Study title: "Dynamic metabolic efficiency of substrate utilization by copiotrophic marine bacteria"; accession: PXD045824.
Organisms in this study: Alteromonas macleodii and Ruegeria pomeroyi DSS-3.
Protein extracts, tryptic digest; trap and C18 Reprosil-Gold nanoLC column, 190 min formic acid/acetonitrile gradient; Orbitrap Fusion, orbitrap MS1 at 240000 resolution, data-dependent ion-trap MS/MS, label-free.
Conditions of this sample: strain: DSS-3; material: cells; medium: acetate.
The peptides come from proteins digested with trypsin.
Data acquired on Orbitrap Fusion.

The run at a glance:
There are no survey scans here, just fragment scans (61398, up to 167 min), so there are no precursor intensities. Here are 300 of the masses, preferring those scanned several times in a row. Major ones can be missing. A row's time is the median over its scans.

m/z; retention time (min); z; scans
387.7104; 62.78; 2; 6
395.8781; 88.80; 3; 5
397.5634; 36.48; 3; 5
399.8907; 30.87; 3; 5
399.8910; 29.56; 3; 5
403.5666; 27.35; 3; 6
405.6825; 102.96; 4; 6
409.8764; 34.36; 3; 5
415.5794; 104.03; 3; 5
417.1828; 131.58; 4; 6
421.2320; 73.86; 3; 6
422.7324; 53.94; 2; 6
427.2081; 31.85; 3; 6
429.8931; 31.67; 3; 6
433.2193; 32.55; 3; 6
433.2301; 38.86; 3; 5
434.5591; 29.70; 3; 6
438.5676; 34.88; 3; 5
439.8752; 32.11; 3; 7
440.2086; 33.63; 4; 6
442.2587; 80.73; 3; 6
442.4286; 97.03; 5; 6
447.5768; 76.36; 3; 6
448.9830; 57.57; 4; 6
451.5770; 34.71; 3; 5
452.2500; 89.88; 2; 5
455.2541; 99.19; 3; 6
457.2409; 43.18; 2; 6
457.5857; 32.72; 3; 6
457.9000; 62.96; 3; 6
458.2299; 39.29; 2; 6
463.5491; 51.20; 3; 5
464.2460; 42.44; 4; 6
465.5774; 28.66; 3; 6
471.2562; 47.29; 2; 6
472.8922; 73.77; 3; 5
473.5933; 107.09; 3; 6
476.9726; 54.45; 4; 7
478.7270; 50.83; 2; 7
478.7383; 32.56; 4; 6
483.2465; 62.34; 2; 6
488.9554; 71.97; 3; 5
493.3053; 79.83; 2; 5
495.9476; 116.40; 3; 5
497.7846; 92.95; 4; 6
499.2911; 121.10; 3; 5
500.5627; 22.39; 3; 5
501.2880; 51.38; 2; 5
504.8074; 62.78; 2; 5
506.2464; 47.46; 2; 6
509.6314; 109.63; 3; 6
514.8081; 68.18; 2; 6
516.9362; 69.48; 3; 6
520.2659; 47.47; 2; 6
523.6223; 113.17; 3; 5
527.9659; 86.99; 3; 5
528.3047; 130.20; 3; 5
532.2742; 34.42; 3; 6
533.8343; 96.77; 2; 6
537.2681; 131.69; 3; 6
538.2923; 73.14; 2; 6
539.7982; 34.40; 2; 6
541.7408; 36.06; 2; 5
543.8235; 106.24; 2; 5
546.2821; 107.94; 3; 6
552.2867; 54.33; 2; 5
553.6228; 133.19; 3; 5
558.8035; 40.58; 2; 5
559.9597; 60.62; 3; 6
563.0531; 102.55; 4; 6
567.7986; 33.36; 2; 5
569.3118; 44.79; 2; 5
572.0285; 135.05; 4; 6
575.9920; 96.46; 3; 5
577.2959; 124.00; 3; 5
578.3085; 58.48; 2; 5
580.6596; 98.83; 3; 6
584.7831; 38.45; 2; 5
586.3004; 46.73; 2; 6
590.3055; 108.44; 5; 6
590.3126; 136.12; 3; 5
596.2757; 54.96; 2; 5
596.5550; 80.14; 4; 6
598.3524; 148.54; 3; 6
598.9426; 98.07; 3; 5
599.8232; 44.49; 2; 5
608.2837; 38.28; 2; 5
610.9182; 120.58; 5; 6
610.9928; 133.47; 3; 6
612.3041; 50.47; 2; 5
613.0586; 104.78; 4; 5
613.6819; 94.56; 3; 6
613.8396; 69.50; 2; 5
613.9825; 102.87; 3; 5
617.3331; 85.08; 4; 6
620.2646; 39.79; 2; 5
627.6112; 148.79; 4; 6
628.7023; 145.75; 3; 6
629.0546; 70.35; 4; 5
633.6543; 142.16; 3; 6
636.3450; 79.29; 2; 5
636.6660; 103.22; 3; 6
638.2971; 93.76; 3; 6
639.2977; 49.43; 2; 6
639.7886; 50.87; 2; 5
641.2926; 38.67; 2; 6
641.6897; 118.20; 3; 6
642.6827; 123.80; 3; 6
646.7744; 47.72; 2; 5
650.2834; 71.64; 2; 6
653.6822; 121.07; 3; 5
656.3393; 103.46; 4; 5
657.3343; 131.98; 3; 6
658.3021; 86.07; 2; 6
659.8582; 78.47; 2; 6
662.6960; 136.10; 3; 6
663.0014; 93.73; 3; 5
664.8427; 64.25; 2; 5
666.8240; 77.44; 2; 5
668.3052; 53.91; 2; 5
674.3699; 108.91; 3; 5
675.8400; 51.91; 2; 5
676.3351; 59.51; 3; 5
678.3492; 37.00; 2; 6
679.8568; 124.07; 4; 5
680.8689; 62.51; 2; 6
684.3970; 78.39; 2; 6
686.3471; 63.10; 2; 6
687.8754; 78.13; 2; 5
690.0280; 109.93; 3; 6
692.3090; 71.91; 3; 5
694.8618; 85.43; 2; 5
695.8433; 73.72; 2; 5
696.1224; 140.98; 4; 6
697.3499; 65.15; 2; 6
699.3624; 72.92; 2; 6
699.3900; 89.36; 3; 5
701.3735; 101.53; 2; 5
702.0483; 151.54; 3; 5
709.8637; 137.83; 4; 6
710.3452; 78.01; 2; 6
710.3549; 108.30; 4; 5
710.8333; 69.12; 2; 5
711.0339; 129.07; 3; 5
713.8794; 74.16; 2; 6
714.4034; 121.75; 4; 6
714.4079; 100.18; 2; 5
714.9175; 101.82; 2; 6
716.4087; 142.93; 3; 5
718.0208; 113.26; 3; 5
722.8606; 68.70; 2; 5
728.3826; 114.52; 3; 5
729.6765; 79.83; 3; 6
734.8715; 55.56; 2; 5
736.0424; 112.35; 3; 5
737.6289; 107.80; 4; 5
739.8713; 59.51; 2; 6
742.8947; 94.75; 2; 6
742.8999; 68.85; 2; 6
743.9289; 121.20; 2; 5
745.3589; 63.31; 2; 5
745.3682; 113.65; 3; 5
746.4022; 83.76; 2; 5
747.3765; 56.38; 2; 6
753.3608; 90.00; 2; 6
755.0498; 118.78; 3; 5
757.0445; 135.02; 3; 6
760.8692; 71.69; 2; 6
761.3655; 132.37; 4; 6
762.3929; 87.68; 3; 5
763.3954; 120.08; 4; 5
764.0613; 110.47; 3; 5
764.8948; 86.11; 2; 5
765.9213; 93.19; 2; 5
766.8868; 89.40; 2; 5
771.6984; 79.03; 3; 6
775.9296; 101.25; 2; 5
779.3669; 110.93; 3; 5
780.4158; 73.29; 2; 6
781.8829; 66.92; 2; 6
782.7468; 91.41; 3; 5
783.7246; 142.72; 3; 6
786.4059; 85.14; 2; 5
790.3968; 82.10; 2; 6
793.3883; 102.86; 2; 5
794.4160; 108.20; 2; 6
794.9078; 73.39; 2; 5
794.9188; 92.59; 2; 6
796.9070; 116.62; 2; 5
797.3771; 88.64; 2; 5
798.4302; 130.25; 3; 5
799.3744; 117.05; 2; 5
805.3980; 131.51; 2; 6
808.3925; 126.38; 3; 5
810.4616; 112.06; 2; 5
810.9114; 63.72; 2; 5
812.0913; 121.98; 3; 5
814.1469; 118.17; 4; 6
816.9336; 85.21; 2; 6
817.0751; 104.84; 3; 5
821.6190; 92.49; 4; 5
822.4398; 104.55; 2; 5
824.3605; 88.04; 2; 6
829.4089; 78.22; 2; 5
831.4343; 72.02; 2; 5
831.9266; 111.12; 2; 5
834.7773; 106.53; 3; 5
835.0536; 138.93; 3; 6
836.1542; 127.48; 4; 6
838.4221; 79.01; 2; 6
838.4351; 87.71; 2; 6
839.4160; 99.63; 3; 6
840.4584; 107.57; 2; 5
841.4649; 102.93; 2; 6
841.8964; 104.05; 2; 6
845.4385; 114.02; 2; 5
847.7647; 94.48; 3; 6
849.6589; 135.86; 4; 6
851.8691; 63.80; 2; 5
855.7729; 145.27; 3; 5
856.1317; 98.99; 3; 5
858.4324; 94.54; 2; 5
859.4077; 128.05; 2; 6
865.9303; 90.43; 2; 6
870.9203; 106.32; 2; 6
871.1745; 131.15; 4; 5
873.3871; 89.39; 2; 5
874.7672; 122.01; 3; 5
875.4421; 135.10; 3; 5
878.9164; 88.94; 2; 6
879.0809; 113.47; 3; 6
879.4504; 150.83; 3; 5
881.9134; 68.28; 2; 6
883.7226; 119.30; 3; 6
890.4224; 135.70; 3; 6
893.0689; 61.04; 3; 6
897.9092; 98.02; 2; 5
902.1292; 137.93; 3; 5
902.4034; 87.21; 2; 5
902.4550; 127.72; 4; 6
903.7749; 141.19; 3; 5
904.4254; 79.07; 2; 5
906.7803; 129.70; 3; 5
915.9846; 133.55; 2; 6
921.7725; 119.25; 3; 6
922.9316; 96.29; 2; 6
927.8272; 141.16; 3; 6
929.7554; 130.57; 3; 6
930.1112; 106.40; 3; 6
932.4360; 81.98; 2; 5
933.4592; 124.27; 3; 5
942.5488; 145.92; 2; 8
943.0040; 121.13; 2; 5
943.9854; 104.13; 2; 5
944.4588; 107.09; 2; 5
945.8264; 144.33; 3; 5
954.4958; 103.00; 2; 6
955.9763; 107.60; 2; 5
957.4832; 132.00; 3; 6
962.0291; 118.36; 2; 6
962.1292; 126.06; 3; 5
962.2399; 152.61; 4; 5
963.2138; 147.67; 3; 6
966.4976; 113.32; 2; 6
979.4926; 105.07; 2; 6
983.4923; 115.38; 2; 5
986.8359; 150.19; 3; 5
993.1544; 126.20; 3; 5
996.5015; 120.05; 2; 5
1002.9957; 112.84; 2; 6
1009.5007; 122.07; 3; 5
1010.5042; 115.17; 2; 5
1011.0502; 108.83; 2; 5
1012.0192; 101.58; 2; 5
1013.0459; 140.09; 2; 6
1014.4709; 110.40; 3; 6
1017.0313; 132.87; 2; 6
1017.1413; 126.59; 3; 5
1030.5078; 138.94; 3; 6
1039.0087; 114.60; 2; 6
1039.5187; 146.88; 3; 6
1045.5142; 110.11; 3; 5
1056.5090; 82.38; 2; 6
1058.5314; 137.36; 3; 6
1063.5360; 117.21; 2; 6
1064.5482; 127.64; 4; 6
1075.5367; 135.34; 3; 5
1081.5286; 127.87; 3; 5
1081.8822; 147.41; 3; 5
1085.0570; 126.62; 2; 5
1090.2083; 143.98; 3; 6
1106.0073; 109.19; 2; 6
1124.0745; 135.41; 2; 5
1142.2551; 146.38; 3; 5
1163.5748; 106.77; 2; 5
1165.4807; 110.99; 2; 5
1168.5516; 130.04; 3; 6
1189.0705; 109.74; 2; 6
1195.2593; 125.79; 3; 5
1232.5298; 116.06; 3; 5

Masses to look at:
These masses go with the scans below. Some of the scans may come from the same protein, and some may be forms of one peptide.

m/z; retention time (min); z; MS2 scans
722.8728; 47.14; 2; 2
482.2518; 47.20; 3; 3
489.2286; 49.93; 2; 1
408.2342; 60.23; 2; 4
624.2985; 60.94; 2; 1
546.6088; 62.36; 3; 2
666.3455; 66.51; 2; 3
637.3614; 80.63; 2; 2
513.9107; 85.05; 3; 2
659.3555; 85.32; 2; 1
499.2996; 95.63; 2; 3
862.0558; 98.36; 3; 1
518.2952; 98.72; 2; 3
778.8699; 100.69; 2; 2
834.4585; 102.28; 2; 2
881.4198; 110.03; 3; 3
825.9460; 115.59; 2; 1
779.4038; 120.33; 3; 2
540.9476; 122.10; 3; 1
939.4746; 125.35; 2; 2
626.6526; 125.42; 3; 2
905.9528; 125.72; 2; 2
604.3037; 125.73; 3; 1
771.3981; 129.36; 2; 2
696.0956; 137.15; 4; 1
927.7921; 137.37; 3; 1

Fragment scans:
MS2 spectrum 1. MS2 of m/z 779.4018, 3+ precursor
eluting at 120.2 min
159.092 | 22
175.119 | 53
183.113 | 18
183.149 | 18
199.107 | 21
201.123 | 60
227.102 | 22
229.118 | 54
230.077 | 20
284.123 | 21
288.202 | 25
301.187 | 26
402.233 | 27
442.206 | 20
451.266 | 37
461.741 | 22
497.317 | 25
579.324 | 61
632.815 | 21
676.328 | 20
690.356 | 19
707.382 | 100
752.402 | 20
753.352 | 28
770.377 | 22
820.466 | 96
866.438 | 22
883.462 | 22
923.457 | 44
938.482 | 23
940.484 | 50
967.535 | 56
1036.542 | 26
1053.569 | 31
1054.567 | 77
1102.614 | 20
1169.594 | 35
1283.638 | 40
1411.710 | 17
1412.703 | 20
Best candidate: QQLRDELGLNDSFLQQYIR
How sure: almost certain
Source protein: Oligopeptide/dipeptide ABC transporter, permease protein (SPO3775, Q5LLZ0)
Peaks accounted for:
175.119,y1
230.077,internal-ND
288.202,y2
451.266,y3
461.741,b8-H2O++
579.324,y4
632.815,b11-H2O++
676.328,b12-H2O++
690.356,y5-NH3
707.382,y5
753.352,b6-NH3
770.377,b6
820.466,y6
866.438,b7-NH3
883.462,b7
923.457,b8-NH3
940.484,b8
967.535,y7
1036.542,b9-NH3
1053.569,b9
1054.567,y8
1169.594,y9
1283.638,y10

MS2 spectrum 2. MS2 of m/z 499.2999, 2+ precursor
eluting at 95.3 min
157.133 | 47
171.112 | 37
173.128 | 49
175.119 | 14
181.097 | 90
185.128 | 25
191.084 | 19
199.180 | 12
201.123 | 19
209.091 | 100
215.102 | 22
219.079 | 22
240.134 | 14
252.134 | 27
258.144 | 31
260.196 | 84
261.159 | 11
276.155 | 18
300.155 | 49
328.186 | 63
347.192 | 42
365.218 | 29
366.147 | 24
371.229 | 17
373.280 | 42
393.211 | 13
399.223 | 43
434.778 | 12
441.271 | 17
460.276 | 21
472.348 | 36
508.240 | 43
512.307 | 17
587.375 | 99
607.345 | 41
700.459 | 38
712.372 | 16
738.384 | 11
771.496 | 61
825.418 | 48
Best candidate: EPALDVILK
How sure: almost certain
Source protein: Oligopeptide/dipeptide ABC transporter, permease protein (SPO3775, Q5LLZ0)
Peaks accounted for:
209.091,b2-H2O
260.196,y2
300.155,internal-ALD
328.186,internal-LDV
373.280,y3
393.211,b4-H2O
399.223,internal-ALDV
434.778,y8++
441.271,internal-LDVI
472.348,y4
508.240,b5-H2O
587.375,y5
700.459,y6
771.496,y7
Likely co-fragmented peptide: GLSMFLAEK, 2+, precursor 498.26. Ions: b2 171.112, b3 258.144, y2 276.155, y3 347.192, y4 460.276, y5 607.345, y6 738.384, y7 825.418

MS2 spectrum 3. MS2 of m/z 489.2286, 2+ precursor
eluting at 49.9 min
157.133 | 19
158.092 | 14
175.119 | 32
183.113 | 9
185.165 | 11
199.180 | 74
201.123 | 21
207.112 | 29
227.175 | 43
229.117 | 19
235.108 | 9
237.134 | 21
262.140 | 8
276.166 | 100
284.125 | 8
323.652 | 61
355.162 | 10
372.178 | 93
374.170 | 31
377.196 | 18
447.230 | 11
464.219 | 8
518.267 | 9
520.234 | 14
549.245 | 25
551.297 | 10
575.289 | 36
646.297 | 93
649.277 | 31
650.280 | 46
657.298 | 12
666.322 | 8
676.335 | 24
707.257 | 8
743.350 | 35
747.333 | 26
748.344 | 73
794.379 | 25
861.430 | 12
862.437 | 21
Best candidate: YAPPGDMAR
How sure: almost certain
Source protein: Cobaltochelatase subunit CobT (SPO2855, Q5LPJ3)
Peaks accounted for:
158.092,y1-NH3
175.119,y1
207.112,a2
235.108,b2
323.652,y6++
372.178,y7++
377.196,y3
549.245,y5
646.297,y6
743.350,y7
Likely co-fragmented peptide: ILVEEDTR, 2+, precursor 487.76. Ions: b2 227.175, y2 276.166, y4 520.234, y5 649.277, y6 748.344, y7 861.430

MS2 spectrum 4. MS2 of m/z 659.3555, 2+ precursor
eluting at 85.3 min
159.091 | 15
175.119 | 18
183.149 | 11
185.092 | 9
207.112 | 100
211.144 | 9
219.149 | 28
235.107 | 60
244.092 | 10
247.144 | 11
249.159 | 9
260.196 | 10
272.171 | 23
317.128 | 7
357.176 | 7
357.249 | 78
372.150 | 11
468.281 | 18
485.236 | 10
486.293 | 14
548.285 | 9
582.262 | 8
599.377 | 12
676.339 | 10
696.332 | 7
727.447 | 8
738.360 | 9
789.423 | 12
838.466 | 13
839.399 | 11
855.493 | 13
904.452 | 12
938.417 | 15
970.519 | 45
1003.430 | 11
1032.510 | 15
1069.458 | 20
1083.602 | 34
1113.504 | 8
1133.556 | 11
Best candidate: AYLDQQLEPLK
How sure: almost certain
Source protein: Cobaltochelatase subunit CobT (SPO2855, Q5LPJ3)
Peaks accounted for:
183.149,internal-PL-CO
207.112,a2
211.144,internal-PL
235.107,b2
244.092,internal-DQ
260.196,y2
357.176,internal-LDQ
357.249,y3
372.150,internal-DQQ
468.281,y4-H2O
485.236,internal-LDQQ
486.293,y4
599.377,y5
838.466,y7-NH3
855.493,y7
970.519,y8
1083.602,y9
Likely co-fragmented peptide: WTQDLQFEPR, 2+, precursor 660.32. Ions: y1 175.119, y2 272.171, y4 548.285, y5 676.339, y6 789.423, y7 904.452, y8 1032.510, y9 1133.556

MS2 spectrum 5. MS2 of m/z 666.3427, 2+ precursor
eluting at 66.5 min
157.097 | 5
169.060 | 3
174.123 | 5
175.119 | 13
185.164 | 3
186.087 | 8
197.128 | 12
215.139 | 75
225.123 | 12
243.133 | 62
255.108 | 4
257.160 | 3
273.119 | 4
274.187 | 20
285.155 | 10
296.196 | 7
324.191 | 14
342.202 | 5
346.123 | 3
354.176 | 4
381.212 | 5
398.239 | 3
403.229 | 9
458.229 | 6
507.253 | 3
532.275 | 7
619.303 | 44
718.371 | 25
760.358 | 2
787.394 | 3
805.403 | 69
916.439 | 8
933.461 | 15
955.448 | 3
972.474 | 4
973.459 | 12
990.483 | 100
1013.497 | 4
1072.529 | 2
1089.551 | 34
Best candidate: ELVGQSVSEEVR
How sure: almost certain
Source protein: Oligopeptide/dipeptide ABC transporter, permease protein (SPO3775, Q5LLZ0)
Peaks accounted for:
157.097,internal-VG
175.119,y1
186.087,internal-GQ
215.139,a2
225.123,b2-H2O
243.133,b2
255.108,internal-GQS-H2O
257.160,y2-NH3
273.119,internal-GQS
274.187,y2
285.155,internal-VGQ
324.191,b3-H2O
342.202,b3
346.123,internal-SEE
381.212,b4-H2O
398.239,internal-LVGQ
403.229,y3
458.229,y8-H2O++
532.275,y4
619.303,y5
718.371,y6
787.394,y7-H2O
805.403,y7
916.439,y8-NH3
933.461,y8
972.474,y9-H2O
973.459,y9-NH3
990.483,y9
1072.529,y10-NH3
1089.551,y10

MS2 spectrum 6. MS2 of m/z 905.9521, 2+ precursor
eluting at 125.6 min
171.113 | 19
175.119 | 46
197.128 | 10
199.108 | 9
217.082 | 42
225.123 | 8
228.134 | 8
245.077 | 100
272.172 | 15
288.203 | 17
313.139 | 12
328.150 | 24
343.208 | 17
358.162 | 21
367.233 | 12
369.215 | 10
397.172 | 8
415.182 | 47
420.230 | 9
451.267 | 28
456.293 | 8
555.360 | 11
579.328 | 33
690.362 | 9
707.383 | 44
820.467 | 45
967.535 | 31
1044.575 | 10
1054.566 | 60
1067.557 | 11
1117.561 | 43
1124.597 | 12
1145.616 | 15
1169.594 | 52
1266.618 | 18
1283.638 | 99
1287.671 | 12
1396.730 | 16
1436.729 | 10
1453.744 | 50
Compared with scan 1, this peptide measures about 525.29 Da lighter. Recurring here: scan 1's y3, y4, y5, y6, y7, y8, y9 and y10. Shifted by that mass: that scan's b6 to 245.077 (b2 here), b7 to 358.162 (b3 here), b8 to 415.182 (b4 here).
Best candidate: DELGLNDSFLQQYIR
How sure: almost certain
Source protein: Oligopeptide/dipeptide ABC transporter, permease protein (SPO3775, Q5LLZ0)
Peaks accounted for:
171.113,internal-LG
175.119,y1
217.082,a2
228.134,internal-LN
245.077,b2
288.203,y2
358.162,b3
397.172,b4-H2O
415.182,b4
451.267,y3
579.328,y4
690.362,y5-NH3
707.383,y5
820.467,y6
967.535,y7
1054.566,y8
1169.594,y9
1266.618,y10-NH3
1283.638,y10
1396.730,y11
1436.729,y12-NH3
1453.744,y12

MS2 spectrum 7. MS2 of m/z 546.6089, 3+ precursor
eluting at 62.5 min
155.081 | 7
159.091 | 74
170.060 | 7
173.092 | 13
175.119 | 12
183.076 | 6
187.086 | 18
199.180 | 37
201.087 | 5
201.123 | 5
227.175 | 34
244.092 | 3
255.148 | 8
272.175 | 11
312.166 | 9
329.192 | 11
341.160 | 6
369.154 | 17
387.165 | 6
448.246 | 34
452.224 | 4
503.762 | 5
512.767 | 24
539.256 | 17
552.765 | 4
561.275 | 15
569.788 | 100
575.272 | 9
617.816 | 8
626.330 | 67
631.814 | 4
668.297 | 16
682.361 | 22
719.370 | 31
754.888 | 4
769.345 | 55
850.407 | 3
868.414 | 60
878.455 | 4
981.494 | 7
Best candidate: EAWLNEGRPQQPGR
How sure: almost certain
Source protein: Cobaltochelatase subunit CobT (SPO2855, Q5LPJ3)
Peaks accounted for:
155.081,internal-PG
159.091,Imm-W
173.092,a2
175.119,y1
183.076,b2-H2O
201.087,b2
244.092,internal-NE
312.166,y3-NH3
329.192,y3
369.154,b3-H2O
387.165,b3
448.246,y8++
503.762,y9-H2O++
512.767,y9++
561.275,y10-NH3++
569.788,y10++
617.816,y11-NH3++
626.330,y11++
682.361,y6
719.370,y12++
754.888,y13++
878.455,y8-NH3

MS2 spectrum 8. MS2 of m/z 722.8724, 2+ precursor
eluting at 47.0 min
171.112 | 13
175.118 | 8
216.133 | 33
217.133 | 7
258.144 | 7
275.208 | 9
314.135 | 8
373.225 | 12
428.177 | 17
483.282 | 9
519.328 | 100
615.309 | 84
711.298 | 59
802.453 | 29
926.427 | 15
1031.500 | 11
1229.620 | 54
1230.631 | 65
Best candidate: SKPTDNPADPFKK
How sure: highly likely
Source protein: Cobaltochelatase subunit CobT (SPO2855, Q5LPJ3)
Peaks accounted for:
216.133,b2
275.208,y2
314.135,internal-PTD
373.225,internal-PFK
428.177,internal-PTDN
519.328,y4
615.309,y11++
802.453,y7
926.427,b9
1031.500,y9
1229.620,y11
1230.631,y11 iso1

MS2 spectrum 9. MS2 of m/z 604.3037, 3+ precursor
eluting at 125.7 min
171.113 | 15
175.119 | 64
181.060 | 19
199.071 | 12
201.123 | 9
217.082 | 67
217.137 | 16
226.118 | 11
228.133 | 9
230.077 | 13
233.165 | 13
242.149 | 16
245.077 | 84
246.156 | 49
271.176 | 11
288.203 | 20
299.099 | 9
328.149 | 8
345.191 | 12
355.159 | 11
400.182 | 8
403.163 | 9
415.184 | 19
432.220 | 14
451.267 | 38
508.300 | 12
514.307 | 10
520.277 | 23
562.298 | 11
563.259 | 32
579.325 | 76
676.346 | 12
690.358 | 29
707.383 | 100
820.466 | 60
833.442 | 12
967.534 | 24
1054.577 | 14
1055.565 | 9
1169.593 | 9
Same neutral mass as scan 6, at another charge and at about the same time. Shared peaks include scan 6's y1, y2, y3, y4, y5, y6, y7 and y9.
Best candidate: DELGLNDSFLQQYIR
How sure: almost certain
Source protein: Oligopeptide/dipeptide ABC transporter, permease protein (SPO3775, Q5LLZ0)
Peaks accounted for:
171.113,internal-LG
175.119,y1
217.082,a2
228.133,internal-LN
230.077,internal-ND
242.149,internal-LQ
245.077,b2
271.176,y2-NH3
288.203,y2
400.182,internal-GLND
415.184,b4
451.267,y3
562.298,y4-NH3
579.325,y4
690.358,y5-NH3
707.383,y5
820.466,y6
967.534,y7
1169.593,y9

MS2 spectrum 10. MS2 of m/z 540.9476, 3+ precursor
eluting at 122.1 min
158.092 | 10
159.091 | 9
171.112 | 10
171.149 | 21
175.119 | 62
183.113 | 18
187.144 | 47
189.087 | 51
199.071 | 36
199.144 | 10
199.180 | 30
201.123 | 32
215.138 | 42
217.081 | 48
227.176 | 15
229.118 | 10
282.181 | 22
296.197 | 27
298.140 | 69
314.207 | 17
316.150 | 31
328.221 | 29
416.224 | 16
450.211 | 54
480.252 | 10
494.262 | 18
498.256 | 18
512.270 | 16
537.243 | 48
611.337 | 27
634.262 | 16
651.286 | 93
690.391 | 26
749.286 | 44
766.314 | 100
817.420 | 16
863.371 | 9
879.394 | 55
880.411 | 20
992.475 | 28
Best candidate: DTVVTLLLDNSGSMR
How sure: almost certain
Source protein: Cobaltochelatase subunit CobT (SPO2855, Q5LPJ3)
Peaks accounted for:
158.092,y1-NH3
171.149,internal-VV-CO
175.119,y1
183.113,internal-TV-H2O
187.144,internal-TL-CO
189.087,a2
199.071,b2-H2O
199.144,internal-VV
199.180,internal-LL-CO
201.123,internal-TV
215.138,internal-TL
217.081,b2
227.176,internal-LL
229.118,internal-LD
296.197,internal-VTL-H2O
298.140,b3-H2O
314.207,internal-VTL
316.150,b3
328.221,internal-TLL
450.211,y4
498.256,b5-H2O
537.243,y5
611.337,b6-H2O
634.262,y6-NH3
651.286,y6
749.286,y7-NH3
766.314,y7
879.394,y8
992.475,y9

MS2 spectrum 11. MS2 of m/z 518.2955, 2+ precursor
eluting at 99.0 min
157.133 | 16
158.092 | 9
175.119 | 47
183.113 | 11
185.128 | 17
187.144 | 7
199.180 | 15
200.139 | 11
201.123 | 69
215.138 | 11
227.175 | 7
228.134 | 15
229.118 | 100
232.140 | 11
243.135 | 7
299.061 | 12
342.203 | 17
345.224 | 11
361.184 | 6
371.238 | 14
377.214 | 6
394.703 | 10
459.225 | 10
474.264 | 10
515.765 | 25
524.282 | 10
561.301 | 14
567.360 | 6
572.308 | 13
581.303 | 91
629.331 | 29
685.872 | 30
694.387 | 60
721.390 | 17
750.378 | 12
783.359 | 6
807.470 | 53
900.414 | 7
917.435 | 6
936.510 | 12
Best candidate: VEILGFTTR
How sure: almost certain
Source protein: Cobaltochelatase subunit CobT (SPO2855, Q5LPJ3)
Peaks accounted for:
158.092,y1-NH3
175.119,y1
199.180,internal-IL-CO
201.123,a2
215.138,internal-EI-CO
227.175,internal-IL
229.118,b2
243.135,internal-EI
342.203,b3
377.214,y3
524.282,y4
581.303,y5
694.387,y6
807.470,y7
936.510,y8

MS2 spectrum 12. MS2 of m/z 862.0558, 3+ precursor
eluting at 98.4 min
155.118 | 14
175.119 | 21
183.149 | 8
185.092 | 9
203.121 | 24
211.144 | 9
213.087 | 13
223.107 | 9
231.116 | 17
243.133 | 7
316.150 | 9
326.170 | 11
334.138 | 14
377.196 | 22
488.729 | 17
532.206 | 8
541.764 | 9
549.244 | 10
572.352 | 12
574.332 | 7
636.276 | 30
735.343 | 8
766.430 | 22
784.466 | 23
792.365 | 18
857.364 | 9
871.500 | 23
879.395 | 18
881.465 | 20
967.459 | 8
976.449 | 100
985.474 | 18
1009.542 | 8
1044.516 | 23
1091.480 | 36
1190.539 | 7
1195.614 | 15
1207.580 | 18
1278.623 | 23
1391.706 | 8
Best candidate: VMADDPDLSVSYTVDPSGVSGDAMR
How sure: almost certain
Source protein: Cobaltochelatase subunit CobT (SPO2855, Q5LPJ3)
Peaks accounted for:
175.119,y1
185.092,internal-PS
203.121,a2
213.087,internal-DP
231.116,b2
316.150,internal-DLS
326.170,internal-PDL
377.196,y3
488.729,y10++
532.206,b5
549.244,y5
636.276,y6
735.343,y7
792.365,y8
857.364,b8
879.395,y9
976.449,y10
1091.480,y11
1190.539,y12
Likely co-fragmented peptide: LEAYHAQTAPLIAYYDGHGVLQR, 3+, precursor 862.77. Ions: b2 243.133, y5 572.352, y7 766.430, b9 985.474, y9 1044.516, b11 1195.614, y10 1207.580, y11 1278.623, y12 1391.706

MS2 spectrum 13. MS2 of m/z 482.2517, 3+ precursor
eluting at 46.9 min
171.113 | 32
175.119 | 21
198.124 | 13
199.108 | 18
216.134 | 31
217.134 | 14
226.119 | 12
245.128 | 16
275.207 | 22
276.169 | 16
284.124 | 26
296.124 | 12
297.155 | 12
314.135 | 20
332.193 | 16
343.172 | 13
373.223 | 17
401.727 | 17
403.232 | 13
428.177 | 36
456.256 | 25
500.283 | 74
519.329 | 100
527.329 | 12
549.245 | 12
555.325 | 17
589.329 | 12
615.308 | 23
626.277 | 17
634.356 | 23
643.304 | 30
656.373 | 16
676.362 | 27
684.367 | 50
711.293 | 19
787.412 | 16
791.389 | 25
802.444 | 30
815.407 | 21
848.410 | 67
The same neutral mass as scan 8, in a different charge state and at about the same time. Recurring here: that scan's b2, y2, y4, y7 and y11++.
Best candidate: SKPTDNPADPFKK
How sure: highly likely
Source protein: Cobaltochelatase subunit CobT (SPO2855, Q5LPJ3)
Peaks accounted for:
198.124,b2-H2O
199.108,b2-NH3
216.134,b2
275.207,y2
284.124,internal-PAD
296.124,internal-PTD-H2O
314.135,internal-PTD
373.223,internal-PFK
401.727,y7++
428.177,internal-PTDN
519.329,y4
615.308,y11++
626.277,b6-NH3
634.356,y5
643.304,b6
802.444,y7

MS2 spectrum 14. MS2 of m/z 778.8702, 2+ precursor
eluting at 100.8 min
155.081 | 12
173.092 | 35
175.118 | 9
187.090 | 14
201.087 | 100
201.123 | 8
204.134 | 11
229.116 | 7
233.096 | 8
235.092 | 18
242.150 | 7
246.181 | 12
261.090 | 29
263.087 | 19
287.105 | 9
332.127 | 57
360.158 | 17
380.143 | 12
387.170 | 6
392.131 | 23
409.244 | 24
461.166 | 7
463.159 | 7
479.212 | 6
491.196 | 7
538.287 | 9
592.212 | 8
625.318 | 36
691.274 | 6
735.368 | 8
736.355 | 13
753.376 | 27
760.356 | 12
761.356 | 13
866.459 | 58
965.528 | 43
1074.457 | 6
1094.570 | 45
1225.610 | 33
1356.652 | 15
Best candidate: AEMMEVLQSEYVK
How sure: almost certain
Source protein: Oligopeptide/dipeptide ABC transporter, permease protein (SPO3775, Q5LLZ0)
Peaks accounted for:
173.092,a2
201.087,b2
201.123,internal-EV-CO
229.116,internal-EV
233.096,internal-EM-CO
235.092,internal-MM-CO
242.150,internal-LQ
246.181,y2
261.090,internal-EM
263.087,internal-MM
332.127,b3
360.158,internal-MEV
380.143,internal-SEY
392.131,internal-EMM
409.244,y3
479.212,internal-SEYV
491.196,internal-MMEV
538.287,y4
592.212,b5
625.318,y5
691.274,b6
735.368,y6-H2O
736.355,y6-NH3
753.376,y6
866.459,y7
965.528,y8
1094.570,y9
1225.610,y10
1356.652,y11

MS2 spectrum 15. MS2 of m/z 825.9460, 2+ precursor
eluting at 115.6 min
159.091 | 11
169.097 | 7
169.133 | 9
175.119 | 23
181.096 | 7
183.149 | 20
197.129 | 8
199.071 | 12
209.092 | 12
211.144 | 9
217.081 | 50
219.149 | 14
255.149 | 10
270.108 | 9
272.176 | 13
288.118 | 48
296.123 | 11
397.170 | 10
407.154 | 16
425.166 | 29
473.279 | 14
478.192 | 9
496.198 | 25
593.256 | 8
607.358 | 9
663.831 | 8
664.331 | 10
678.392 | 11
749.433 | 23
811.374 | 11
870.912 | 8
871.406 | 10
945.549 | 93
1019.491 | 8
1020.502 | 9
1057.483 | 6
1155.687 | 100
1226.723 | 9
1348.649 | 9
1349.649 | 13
Best candidate: [Gln->pyro-Glu]-QPSEAPLPVAAGYLVR
How sure: almost certain
Source protein: Cobaltochelatase subunit CobT (SPO2855, Q5LPJ3)
Peaks accounted for:
169.097,internal-AP
169.133,internal-PV-CO
175.119,y1
181.096,a2
183.149,internal-PL-CO
197.129,internal-PV
199.071,internal-SE-H2O
209.092,b2
211.144,internal-PL
217.081,internal-SE
270.108,internal-SEA-H2O
288.118,internal-SEA
296.123,b3
397.170,a4
407.154,b4-H2O
425.166,b4
473.279,y9++
478.192,b5-H2O
496.198,b5
593.256,b6
607.358,y5
678.392,y6
749.433,y7
945.549,y9
1155.687,y11
1226.723,y12

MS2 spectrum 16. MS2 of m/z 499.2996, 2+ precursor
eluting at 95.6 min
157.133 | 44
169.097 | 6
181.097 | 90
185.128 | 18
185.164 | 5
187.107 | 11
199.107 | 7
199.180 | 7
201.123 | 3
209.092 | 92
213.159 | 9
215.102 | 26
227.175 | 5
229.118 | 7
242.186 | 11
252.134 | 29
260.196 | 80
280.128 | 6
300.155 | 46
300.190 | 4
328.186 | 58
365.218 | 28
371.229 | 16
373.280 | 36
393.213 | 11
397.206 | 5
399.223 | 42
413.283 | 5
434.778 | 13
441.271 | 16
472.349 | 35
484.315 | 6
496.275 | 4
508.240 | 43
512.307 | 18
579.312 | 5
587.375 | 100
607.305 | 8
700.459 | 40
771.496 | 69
The same precursor as scan 2 and at about the same time. Shared peaks include that scan's y2, y3, y4, y5, y6, y7 and y8++.
Best candidate: EPALDVILK
How sure: almost certain
Source protein: Oligopeptide/dipeptide ABC transporter, permease protein (SPO3775, Q5LLZ0)
Peaks accounted for:
157.133,internal-AL-CO
169.097,internal-PA
185.128,internal-AL
185.164,internal-VI-CO
187.107,internal-DV-CO
199.107,a2
199.180,internal-IL-CO
201.123,internal-LD-CO
209.092,b2-H2O
213.159,internal-VI
215.102,internal-DV
227.175,internal-IL
229.118,internal-LD
242.186,y2-H2O
260.196,y2
280.128,b3-H2O
300.155,internal-ALD
328.186,internal-LDV
373.280,y3
393.213,b4-H2O
397.206,internal-PALD
399.223,internal-ALDV
434.778,y8++
441.271,internal-LDVI
472.349,y4
496.275,internal-PALDV
508.240,b5-H2O
587.375,y5
607.305,b6-H2O
700.459,y6
771.496,y7

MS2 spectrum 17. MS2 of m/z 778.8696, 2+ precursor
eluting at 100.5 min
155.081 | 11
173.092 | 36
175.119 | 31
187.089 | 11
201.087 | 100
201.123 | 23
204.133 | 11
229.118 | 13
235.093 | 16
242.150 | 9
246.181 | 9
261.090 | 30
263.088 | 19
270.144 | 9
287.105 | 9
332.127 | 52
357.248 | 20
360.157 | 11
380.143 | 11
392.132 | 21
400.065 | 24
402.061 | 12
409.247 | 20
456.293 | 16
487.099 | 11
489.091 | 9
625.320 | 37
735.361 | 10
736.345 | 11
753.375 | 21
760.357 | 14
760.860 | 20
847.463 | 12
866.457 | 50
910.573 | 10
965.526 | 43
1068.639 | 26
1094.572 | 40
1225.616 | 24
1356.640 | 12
Same precursor as scan 14 and at about the same time. The peaks in common include that scan's y3, y5, y6, y7, y8, y9, y10 and y11.
Best candidate: AEMMEVLQSEYVK
How sure: almost certain
Source protein: Oligopeptide/dipeptide ABC transporter, permease protein (SPO3775, Q5LLZ0)
Peaks accounted for:
173.092,a2
201.087,b2
201.123,internal-EV-CO
229.118,internal-EV
235.093,internal-MM-CO
242.150,internal-LQ
246.181,y2
261.090,internal-EM
263.088,internal-MM
332.127,b3
360.157,internal-MEV
380.143,internal-SEY
392.132,internal-EMM
409.247,y3
625.320,y5
735.361,y6-H2O
736.345,y6-NH3
753.375,y6
866.457,y7
965.526,y8
1094.572,y9
1225.616,y10
1356.640,y11

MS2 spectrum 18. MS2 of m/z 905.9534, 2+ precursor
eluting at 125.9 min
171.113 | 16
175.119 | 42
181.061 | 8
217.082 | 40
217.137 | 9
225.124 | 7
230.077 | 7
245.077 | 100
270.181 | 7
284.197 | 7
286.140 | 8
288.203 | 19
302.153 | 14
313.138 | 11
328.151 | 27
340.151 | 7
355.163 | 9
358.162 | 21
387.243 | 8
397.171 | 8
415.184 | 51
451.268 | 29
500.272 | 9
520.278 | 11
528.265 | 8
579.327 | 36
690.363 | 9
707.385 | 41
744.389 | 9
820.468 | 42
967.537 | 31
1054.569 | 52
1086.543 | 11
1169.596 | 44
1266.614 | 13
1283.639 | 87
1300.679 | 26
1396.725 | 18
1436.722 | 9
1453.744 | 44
The same precursor as scan 6 and at about the same time. Recurring here: scan 6's y5, y6, y7, y8, y9, y10, y11 and y12.
Best candidate: DELGLNDSFLQQYIR
How sure: almost certain
Source protein: Oligopeptide/dipeptide ABC transporter, permease protein (SPO3775, Q5LLZ0)
Peaks accounted for:
171.113,internal-LG
175.119,y1
217.082,a2
230.077,internal-ND
245.077,b2
284.197,internal-LGL
288.203,y2
340.151,b3-H2O
358.162,b3
397.171,b4-H2O
415.184,b4
451.268,y3
500.272,a5
528.265,b5
579.327,y4
690.363,y5-NH3
707.385,y5
820.468,y6
967.537,y7
1054.569,y8
1169.596,y9
1266.614,y10-NH3
1283.639,y10
1396.725,y11
1436.722,y12-NH3
1453.744,y12

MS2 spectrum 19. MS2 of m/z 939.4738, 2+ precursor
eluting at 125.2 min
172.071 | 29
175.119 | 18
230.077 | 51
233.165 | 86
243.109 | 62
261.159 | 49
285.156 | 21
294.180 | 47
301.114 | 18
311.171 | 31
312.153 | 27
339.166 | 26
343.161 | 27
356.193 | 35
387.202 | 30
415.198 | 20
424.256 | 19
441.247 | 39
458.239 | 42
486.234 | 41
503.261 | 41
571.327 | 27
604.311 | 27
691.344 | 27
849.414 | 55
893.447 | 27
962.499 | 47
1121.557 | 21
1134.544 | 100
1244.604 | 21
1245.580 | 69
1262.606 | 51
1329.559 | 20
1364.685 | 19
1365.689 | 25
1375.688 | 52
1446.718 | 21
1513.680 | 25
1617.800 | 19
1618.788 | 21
Best candidate: FLGNALQGDLGTSYFFK
How sure: almost certain
Source protein: Oligopeptide/dipeptide ABC transporter, permease protein (SPO3775, Q5LLZ0)
Peaks accounted for:
172.071,internal-GN
233.165,a2
243.109,internal-GNA
261.159,b2
285.156,internal-LGN
294.180,y2
301.114,internal-QGD
343.161,internal-GDLG
356.193,internal-LGNA
415.198,b4-NH3
441.247,y3
486.234,b5-NH3
503.261,b5
604.311,y4
691.344,y5
849.414,y7
962.499,y8
1134.544,y10
1244.604,y11-H2O
1245.580,y11-NH3
1262.606,y11
1375.688,y12
1446.718,y13
1617.800,y15

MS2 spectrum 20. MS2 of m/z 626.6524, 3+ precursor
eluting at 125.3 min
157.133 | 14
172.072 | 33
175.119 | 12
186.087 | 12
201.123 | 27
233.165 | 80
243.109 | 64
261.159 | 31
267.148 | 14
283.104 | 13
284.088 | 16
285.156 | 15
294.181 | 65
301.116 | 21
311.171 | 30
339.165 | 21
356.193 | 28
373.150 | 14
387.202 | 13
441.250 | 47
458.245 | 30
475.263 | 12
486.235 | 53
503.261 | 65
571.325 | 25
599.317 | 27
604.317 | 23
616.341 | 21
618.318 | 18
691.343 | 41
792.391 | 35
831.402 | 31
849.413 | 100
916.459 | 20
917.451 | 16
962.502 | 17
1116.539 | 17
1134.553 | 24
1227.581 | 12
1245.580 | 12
Same neutral mass as scan 19, in a different charge state and at about the same time. Shared peaks include scan 19's b5, y2, y3, y4, y5, y7, y8 and y10.
Best candidate: FLGNALQGDLGTSYFFK
How sure: almost certain
Source protein: Oligopeptide/dipeptide ABC transporter, permease protein (SPO3775, Q5LLZ0)
Peaks accounted for:
172.072,internal-GN
186.087,internal-NA
233.165,a2
243.109,internal-GNA
261.159,b2
285.156,internal-LGN
294.181,y2
301.116,internal-QGD
356.193,internal-LGNA
441.250,y3
475.263,a5
486.235,b5-NH3
503.261,b5
599.317,b6-NH3
604.317,y4
616.341,b6
691.343,y5
792.391,y6
831.402,y7-H2O
849.413,y7
916.459,b9
962.502,y8
1116.539,y10-H2O
1134.553,y10
1245.580,y11-NH3

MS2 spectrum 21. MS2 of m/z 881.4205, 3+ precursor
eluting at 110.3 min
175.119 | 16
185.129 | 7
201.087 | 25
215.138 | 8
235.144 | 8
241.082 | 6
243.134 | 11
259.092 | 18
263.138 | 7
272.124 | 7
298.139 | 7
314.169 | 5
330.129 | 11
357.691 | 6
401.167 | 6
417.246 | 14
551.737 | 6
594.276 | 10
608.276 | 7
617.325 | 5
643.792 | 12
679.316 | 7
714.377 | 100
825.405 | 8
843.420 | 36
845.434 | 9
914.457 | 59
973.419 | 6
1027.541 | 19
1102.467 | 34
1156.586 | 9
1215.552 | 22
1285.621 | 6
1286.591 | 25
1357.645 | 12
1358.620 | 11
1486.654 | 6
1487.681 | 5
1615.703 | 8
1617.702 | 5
Best candidate: VYLDTHDEEIAAEELAEPAELER
How sure: almost certain
Source protein: Cobaltochelatase subunit CobT (SPO2855, Q5LPJ3)
Peaks accounted for:
175.119,y1
185.129,internal-IA
201.087,internal-AE
215.138,internal-EI-CO
235.144,a2
241.082,internal-EE-H2O
243.134,internal-EI
259.092,internal-EE
263.138,b2
272.124,internal-AAE
298.139,internal-AEP
314.169,internal-EIA
330.129,internal-AEE
357.691,y6++
401.167,internal-AAEE
417.246,y3
551.737,b9++
608.276,b10++
617.325,y5
643.792,b11++
679.316,b12++
714.377,y6
825.405,y7-H2O
843.420,y7
914.457,y8
973.419,b8
1027.541,y9
1102.467,b9
1156.586,y10
1215.552,b10
1285.621,y11
1286.591,b11
1486.654,b13
1615.703,b14

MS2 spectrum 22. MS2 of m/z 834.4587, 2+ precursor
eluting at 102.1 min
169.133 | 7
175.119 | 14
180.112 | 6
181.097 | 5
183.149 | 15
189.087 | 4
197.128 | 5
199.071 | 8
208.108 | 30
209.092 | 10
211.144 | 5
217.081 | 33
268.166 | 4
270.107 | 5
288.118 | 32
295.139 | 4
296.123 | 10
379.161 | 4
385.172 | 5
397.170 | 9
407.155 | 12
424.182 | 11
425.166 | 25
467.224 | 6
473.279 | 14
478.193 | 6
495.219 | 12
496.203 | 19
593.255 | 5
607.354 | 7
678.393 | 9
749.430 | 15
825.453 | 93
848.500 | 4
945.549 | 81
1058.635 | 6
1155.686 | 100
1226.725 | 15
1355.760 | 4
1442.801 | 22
Compared with scan 15, the neutral mass is about 17.03 Da heavier. Shared peaks include scan 15's y1, y5, y6, y7, y9, y9++, y11 and y12.
Best candidate: QPSEAPLPVAAGYLVR
How sure: almost certain
Source protein: Cobaltochelatase subunit CobT (SPO2855, Q5LPJ3)
Peaks accounted for:
169.133,internal-PV-CO
175.119,y1
183.149,internal-PL-CO
189.087,internal-SE-CO
197.128,internal-PV
199.071,internal-SE-H2O
208.108,b2-H2O
209.092,b2-NH3
211.144,internal-PL
217.081,internal-SE
268.166,internal-PVA
270.107,internal-SEA-H2O
288.118,internal-SEA
295.139,b3-H2O
296.123,b3-NH3
385.172,internal-PSEA
424.182,b4-H2O
425.166,b4-NH3
473.279,y9++
495.219,b5-H2O
496.203,b5-NH3
593.255,b6-NH3
607.354,y5
678.393,y6
749.430,y7
825.453,precursor-H2O++
848.500,y8
945.549,y9
1058.635,y10
1155.686,y11
1226.725,y12
1355.760,y13
1442.801,y14

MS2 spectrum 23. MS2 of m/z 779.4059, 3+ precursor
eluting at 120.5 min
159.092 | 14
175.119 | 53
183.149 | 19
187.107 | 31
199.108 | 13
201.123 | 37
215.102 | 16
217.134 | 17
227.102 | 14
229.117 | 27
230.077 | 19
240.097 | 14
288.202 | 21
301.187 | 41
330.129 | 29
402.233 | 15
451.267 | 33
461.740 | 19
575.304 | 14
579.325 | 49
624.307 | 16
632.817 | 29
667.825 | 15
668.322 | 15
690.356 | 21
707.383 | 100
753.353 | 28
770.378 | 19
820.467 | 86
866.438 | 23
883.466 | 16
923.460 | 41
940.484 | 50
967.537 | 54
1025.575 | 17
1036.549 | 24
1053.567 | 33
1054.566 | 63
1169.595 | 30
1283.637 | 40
The same precursor as scan 1 and at about the same time. The peaks in common include scan 1's y3, y4, y5, y6, y7, y8, y9 and y10.
Best candidate: QQLRDELGLNDSFLQQYIR
How sure: almost certain
Source protein: Oligopeptide/dipeptide ABC transporter, permease protein (SPO3775, Q5LLZ0)
Peaks accounted for:
175.119,y1
230.077,internal-ND
240.097,b2-NH3
288.202,y2
451.267,y3
461.740,b8-H2O++
575.304,b10-H2O++
579.325,y4
624.307,b5-NH3
632.817,b11-H2O++
690.356,y5-NH3
707.383,y5
753.353,b6-NH3
770.378,b6
820.467,y6
866.438,b7-NH3
883.466,b7
923.460,b8-NH3
940.484,b8
967.537,y7
1025.575,a9
1036.549,b9-NH3
1053.567,b9
1054.566,y8
1169.595,y9
1283.637,y10

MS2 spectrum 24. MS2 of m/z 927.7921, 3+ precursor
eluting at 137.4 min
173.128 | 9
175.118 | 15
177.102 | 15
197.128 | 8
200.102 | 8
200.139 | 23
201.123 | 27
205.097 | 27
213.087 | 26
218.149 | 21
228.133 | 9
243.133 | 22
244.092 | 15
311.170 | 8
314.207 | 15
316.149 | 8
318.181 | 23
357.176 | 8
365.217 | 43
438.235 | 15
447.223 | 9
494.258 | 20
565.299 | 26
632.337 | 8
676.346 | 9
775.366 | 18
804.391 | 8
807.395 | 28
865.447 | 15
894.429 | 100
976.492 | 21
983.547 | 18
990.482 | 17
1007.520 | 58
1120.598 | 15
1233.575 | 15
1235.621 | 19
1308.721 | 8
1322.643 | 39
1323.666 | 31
Best candidate: GFIEEQAGGTLENLSDILSNQAEFAK
How sure: almost certain
Source protein: Cobaltochelatase subunit CobT (SPO2855, Q5LPJ3)
Peaks accounted for:
177.102,a2
200.102,internal-QA
200.139,y2-H2O
201.123,y2-NH3
205.097,b2
218.149,y2
228.133,internal-NL
243.133,internal-IE
244.092,internal-EN
314.207,internal-ILS
316.149,internal-LSD
318.181,b3
357.176,internal-LEN
365.217,y3
447.223,b4
494.258,y4
565.299,y5
775.366,b7
807.395,y7
894.429,y8
990.482,y9-NH3
1007.520,y9
1120.598,y10
1235.621,y11
1322.643,y12

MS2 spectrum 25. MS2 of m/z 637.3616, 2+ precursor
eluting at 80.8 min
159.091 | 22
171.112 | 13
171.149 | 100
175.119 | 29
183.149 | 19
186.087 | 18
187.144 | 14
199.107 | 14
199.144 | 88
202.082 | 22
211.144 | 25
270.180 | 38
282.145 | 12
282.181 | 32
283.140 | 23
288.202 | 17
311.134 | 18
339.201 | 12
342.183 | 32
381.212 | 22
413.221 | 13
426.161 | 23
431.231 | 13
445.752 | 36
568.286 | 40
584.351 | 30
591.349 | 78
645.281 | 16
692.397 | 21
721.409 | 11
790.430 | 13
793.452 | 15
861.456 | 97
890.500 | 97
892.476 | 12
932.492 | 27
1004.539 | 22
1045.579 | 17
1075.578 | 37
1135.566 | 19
Best candidate: VVANPTTPLSFK
How sure: almost certain
Source protein: Cobaltochelatase subunit CobT (SPO2855, Q5LPJ3)
Peaks accounted for:
171.112,internal-VA
171.149,a2
183.149,internal-PL-CO
186.087,internal-AN
199.107,internal-PT
199.144,b2
211.144,internal-PL
270.180,b3
283.140,internal-ANP
381.212,y3
445.752,y8++
591.349,y5
692.397,y6
890.500,y8
1004.539,y9
1075.578,y10

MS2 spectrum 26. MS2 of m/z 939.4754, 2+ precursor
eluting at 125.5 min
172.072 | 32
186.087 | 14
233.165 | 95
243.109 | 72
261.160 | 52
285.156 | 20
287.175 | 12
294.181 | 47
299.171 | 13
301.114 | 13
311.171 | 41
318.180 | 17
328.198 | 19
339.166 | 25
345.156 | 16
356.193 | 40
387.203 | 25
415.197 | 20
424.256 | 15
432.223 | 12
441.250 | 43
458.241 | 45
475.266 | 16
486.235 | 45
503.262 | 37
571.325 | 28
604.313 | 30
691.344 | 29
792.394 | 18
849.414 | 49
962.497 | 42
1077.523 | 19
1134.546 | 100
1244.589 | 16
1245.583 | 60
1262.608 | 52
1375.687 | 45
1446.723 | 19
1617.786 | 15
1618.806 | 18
The same neutral mass as scan 20, in a different charge state and at about the same time. The peaks in common include that scan's y2, y3, y4, y5, y6, y7, y8 and y10.
Best candidate: FLGNALQGDLGTSYFFK
How sure: almost certain
Source protein: Oligopeptide/dipeptide ABC transporter, permease protein (SPO3775, Q5LLZ0)
Peaks accounted for:
172.072,internal-GN
186.087,internal-NA
233.165,a2
243.109,internal-GNA
261.160,b2
285.156,internal-LGN
294.181,y2
299.171,internal-NAL
301.114,internal-QGD
318.180,b3
356.193,internal-LGNA
415.197,b4-NH3
432.223,b4
441.250,y3
475.266,a5
486.235,b5-NH3
503.262,b5
604.313,y4
691.344,y5
792.394,y6
849.414,y7
962.497,y8
1077.523,y9
1134.546,y10
1244.589,y11-H2O
1245.583,y11-NH3
1262.608,y11
1375.687,y12
1446.723,y13
1617.786,y15

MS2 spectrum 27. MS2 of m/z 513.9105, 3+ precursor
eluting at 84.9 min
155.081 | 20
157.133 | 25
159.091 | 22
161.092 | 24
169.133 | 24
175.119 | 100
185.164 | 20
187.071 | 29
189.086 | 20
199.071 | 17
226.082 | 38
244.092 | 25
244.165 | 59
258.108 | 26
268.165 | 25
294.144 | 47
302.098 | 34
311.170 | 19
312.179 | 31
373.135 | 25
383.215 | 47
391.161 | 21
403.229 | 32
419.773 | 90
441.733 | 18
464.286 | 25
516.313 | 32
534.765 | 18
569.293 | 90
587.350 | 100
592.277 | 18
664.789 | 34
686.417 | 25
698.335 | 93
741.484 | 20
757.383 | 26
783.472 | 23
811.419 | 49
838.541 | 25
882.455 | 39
Best candidate: ENIDGEALEWAHR
How sure: almost certain
Source protein: Cobaltochelatase subunit CobT (SPO2855, Q5LPJ3)
Peaks accounted for:
159.091,Imm-W
175.119,y1
187.071,internal-GE
226.082,b2-H2O
244.092,b2
258.108,internal-GEA
302.098,internal-DGE
312.179,y2
373.135,internal-DGEA
383.215,y3
441.733,y7++
534.765,y9++
569.293,y4
592.277,y10++
698.335,y5
811.419,y6
882.455,y7
Likely co-fragmented peptide: SKNNVVDPVAIIDR, 3+, precursor 513.95. Ions: y3 403.229, y4 516.313, y5 587.350, y6 686.417, b7 757.383, y7 783.472

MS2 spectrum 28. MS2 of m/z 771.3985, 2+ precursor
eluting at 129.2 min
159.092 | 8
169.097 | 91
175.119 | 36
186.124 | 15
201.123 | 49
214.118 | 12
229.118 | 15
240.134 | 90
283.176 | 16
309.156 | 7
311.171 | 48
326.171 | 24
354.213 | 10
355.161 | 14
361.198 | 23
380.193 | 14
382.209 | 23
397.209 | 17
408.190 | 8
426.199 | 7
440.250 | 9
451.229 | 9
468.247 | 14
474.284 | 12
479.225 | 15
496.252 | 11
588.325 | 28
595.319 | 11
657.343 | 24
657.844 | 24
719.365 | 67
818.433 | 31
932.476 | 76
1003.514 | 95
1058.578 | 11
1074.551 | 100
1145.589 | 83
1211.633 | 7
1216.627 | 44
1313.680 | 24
Best candidate: DLPAAAANVMNLWR
How sure: almost certain
Source protein: Cobaltochelatase subunit CobT (SPO2855, Q5LPJ3)
Peaks accounted for:
159.092,Imm-W
169.097,internal-PA
175.119,y1
186.124,internal-NV-CO
201.123,a2
214.118,internal-NV
229.118,b2
240.134,internal-PAA
311.171,internal-PAAA
326.171,b3
361.198,y2
382.209,internal-PAAAA
397.209,b4
440.250,a5
468.247,b5
474.284,y3
496.252,internal-PAAAAN
588.325,y4
657.343,y12++
657.844,y12++ iso1
719.365,y5
818.433,y6
932.476,y7
1003.514,y8
1074.551,y9
1145.589,y10
1216.627,y11
1313.680,y12

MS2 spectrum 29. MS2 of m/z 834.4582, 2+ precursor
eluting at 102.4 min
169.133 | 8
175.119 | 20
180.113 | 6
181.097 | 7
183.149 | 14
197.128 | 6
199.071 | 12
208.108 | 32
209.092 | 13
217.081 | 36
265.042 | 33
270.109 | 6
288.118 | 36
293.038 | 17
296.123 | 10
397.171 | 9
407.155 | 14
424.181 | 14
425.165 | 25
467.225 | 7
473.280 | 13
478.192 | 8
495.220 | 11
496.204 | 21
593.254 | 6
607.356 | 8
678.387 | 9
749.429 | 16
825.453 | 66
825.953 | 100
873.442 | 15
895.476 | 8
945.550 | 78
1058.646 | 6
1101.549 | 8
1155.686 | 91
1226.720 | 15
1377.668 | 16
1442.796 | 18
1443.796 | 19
The same precursor as scan 22 and at about the same time. The peaks in common include scan 22's y5, y6, y7, y9, y9++, y11, y12 and y14.
Best candidate: QPSEAPLPVAAGYLVR
How sure: almost certain
Source protein: Cobaltochelatase subunit CobT (SPO2855, Q5LPJ3)
Peaks accounted for:
169.133,internal-PV-CO
175.119,y1
197.128,internal-PV
199.071,internal-SE-H2O
208.108,b2-H2O
209.092,b2-NH3
217.081,internal-SE
270.109,internal-SEA-H2O
288.118,internal-SEA
296.123,b3-NH3
424.181,b4-H2O
425.165,b4-NH3
473.280,y9++
495.220,b5-H2O
496.204,b5-NH3
593.254,b6-NH3
607.356,y5
678.387,y6
749.429,y7
825.453,precursor-H2O++
825.953,precursor-H2O++ iso1
945.550,y9
1101.549,b12-NH3
1155.686,y11
1226.720,y12
1442.796,y14
1443.796,y14 iso1

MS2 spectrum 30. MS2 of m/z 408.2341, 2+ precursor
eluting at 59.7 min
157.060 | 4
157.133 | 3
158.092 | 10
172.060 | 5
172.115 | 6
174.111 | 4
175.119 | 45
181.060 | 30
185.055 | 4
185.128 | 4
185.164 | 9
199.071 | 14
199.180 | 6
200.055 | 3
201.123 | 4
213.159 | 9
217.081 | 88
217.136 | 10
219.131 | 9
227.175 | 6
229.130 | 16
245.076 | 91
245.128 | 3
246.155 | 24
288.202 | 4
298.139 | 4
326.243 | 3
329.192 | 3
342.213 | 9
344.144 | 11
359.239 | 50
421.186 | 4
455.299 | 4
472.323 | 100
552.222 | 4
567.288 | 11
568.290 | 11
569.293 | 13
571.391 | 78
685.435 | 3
Best candidate: DEVLLAR
How sure: almost certain
Source protein: Cobaltochelatase subunit CobT (SPO2855, Q5LPJ3)
Peaks accounted for:
157.133,internal-LA-CO
158.092,y1-NH3
175.119,y1
185.128,internal-LA
185.164,internal-VL-CO
199.180,internal-LL-CO
213.159,internal-VL
217.081,a2
227.175,internal-LL
229.130,y2-NH3
245.076,b2
246.155,y2
326.243,internal-VLL
342.213,y3-NH3
344.144,b3
359.239,y3
455.299,y4-NH3
472.323,y4
571.391,y5

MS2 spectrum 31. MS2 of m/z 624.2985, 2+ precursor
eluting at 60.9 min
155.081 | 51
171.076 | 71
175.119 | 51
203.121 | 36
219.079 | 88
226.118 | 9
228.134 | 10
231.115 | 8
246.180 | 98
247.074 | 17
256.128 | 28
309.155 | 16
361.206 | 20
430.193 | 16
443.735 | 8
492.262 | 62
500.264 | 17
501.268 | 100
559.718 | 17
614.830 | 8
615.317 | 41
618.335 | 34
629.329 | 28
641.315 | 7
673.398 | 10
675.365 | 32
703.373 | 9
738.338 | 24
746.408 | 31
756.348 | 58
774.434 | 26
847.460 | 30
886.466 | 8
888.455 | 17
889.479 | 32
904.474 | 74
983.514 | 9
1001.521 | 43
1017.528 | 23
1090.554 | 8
Best candidate: DMPGTASNIDVK
How sure: almost certain
Source protein: Cobaltochelatase subunit CobT (SPO2855, Q5LPJ3)
Peaks accounted for:
155.081,internal-PG
219.079,a2
228.134,internal-NI
246.180,y2
247.074,b2
256.128,internal-PGT
361.206,y3
430.193,internal-SNID
443.735,y9-H2O++
492.262,y10-H2O++
501.268,y10++
675.365,y6
746.408,y7
847.460,y8
886.466,y9-H2O
904.474,y9
983.514,y10-H2O
1001.521,y10

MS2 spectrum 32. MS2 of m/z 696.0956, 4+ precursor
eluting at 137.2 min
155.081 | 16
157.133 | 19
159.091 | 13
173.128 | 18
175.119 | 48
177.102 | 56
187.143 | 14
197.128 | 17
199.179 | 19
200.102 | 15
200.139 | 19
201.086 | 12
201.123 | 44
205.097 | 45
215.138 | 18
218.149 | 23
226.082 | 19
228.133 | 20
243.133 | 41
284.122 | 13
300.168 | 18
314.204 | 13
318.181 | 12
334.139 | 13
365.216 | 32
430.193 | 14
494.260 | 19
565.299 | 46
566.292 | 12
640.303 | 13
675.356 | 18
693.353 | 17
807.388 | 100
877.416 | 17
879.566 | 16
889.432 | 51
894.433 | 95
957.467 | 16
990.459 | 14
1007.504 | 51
Same neutral mass as scan 24, in a different charge state and at about the same time. The peaks in common include that scan's b3, y2, y3, y4, y5, y7, y8 and y9.
Best candidate: GFIEEQAGGTLENLSDILSNQAEFAK
How sure: highly likely
Source protein: Cobaltochelatase subunit CobT (SPO2855, Q5LPJ3)
Peaks accounted for:
177.102,a2
187.143,internal-TL-CO
197.128,internal-TL-H2O
200.102,internal-QA
200.139,y2-H2O
201.086,internal-AE
201.123,y2-NH3
205.097,b2
215.138,internal-TL
218.149,y2
228.133,internal-NL
243.133,internal-IE
300.168,b3-H2O
314.204,internal-ILS
318.181,b3
365.216,y3
430.193,internal-NLSD
494.260,y4
565.299,y5
675.356,y6-H2O
693.353,y6
807.388,y7
877.416,y8-NH3
894.433,y8
990.459,b10
1007.504,y9

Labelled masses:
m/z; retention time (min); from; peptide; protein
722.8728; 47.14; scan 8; SKPTDNPADPFKK; Cobaltochelatase subunit CobT (Q5LPJ3)
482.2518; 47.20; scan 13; SKPTDNPADPFKK; Cobaltochelatase subunit CobT (Q5LPJ3)
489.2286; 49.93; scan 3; YAPPGDMAR; Cobaltochelatase subunit CobT (Q5LPJ3)
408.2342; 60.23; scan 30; DEVLLAR; Cobaltochelatase subunit CobT (Q5LPJ3)
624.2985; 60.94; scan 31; DMPGTASNIDVK; Cobaltochelatase subunit CobT (Q5LPJ3)
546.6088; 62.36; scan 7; EAWLNEGRPQQPGR; Cobaltochelatase subunit CobT (Q5LPJ3)
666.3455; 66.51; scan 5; ELVGQSVSEEVR; Oligopeptide/dipeptide ABC transporter, permease protein (Q5LLZ0)
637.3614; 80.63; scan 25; VVANPTTPLSFK; Cobaltochelatase subunit CobT (Q5LPJ3)
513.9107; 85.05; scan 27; ENIDGEALEWAHR; Cobaltochelatase subunit CobT (Q5LPJ3)
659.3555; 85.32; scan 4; AYLDQQLEPLK; Cobaltochelatase subunit CobT (Q5LPJ3)
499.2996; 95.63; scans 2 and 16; EPALDVILK; Oligopeptide/dipeptide ABC transporter, permease protein (Q5LLZ0)
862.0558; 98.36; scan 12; VMADDPDLSVSYTVDPSGVSGDAMR; Cobaltochelatase subunit CobT (Q5LPJ3)
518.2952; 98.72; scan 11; VEILGFTTR; Cobaltochelatase subunit CobT (Q5LPJ3)
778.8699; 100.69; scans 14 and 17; AEMMEVLQSEYVK; Oligopeptide/dipeptide ABC transporter, permease protein (Q5LLZ0)
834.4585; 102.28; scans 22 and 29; QPSEAPLPVAAGYLVR; Cobaltochelatase subunit CobT (Q5LPJ3)
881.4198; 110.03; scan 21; VYLDTHDEEIAAEELAEPAELER; Cobaltochelatase subunit CobT (Q5LPJ3)
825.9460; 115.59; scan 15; [Gln->pyro-Glu]-QPSEAPLPVAAGYLVR; Cobaltochelatase subunit CobT (Q5LPJ3)
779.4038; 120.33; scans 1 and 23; QQLRDELGLNDSFLQQYIR; Oligopeptide/dipeptide ABC transporter, permease protein (Q5LLZ0)
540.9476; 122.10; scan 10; DTVVTLLLDNSGSMR; Cobaltochelatase subunit CobT (Q5LPJ3)
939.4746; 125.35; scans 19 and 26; FLGNALQGDLGTSYFFK; Oligopeptide/dipeptide ABC transporter, permease protein (Q5LLZ0)
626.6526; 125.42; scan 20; FLGNALQGDLGTSYFFK; Oligopeptide/dipeptide ABC transporter, permease protein (Q5LLZ0)
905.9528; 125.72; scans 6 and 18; DELGLNDSFLQQYIR; Oligopeptide/dipeptide ABC transporter, permease protein (Q5LLZ0)
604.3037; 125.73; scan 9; DELGLNDSFLQQYIR; Oligopeptide/dipeptide ABC transporter, permease protein (Q5LLZ0)
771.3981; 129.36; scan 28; DLPAAAANVMNLWR; Cobaltochelatase subunit CobT (Q5LPJ3)
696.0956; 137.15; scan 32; GFIEEQAGGTLENLSDILSNQAEFAK; Cobaltochelatase subunit CobT (Q5LPJ3)
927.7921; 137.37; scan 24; GFIEEQAGGTLENLSDILSNQAEFAK; Cobaltochelatase subunit CobT (Q5LPJ3)

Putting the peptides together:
- Scans 1, 2, 5, 6, 9, 14, 16, 17, 18, 19, 20, 23 and 26: 6 peptides of Oligopeptide/dipeptide ABC transporter, permease protein (SPO3775, Q5LLZ0). These scans cover residues 36-92 and 210-222 of its 326 residues.
- Scans 3, 4, 7, 8, 10, 11, 12, 13, 15, 21, 22, 24, 25, 27, 28, 29, 30, 31 and 32: 15 peptides of Cobaltochelatase subunit CobT (SPO2855, Q5LPJ3). These scans cover residues 2-14, 22-46, 57-63, 84-92, 110-121, 136-151, 158-197, 309-331, 334-344, 383-394, 403-417, 442-450, 459-472 and 506-518 of its 625 residues.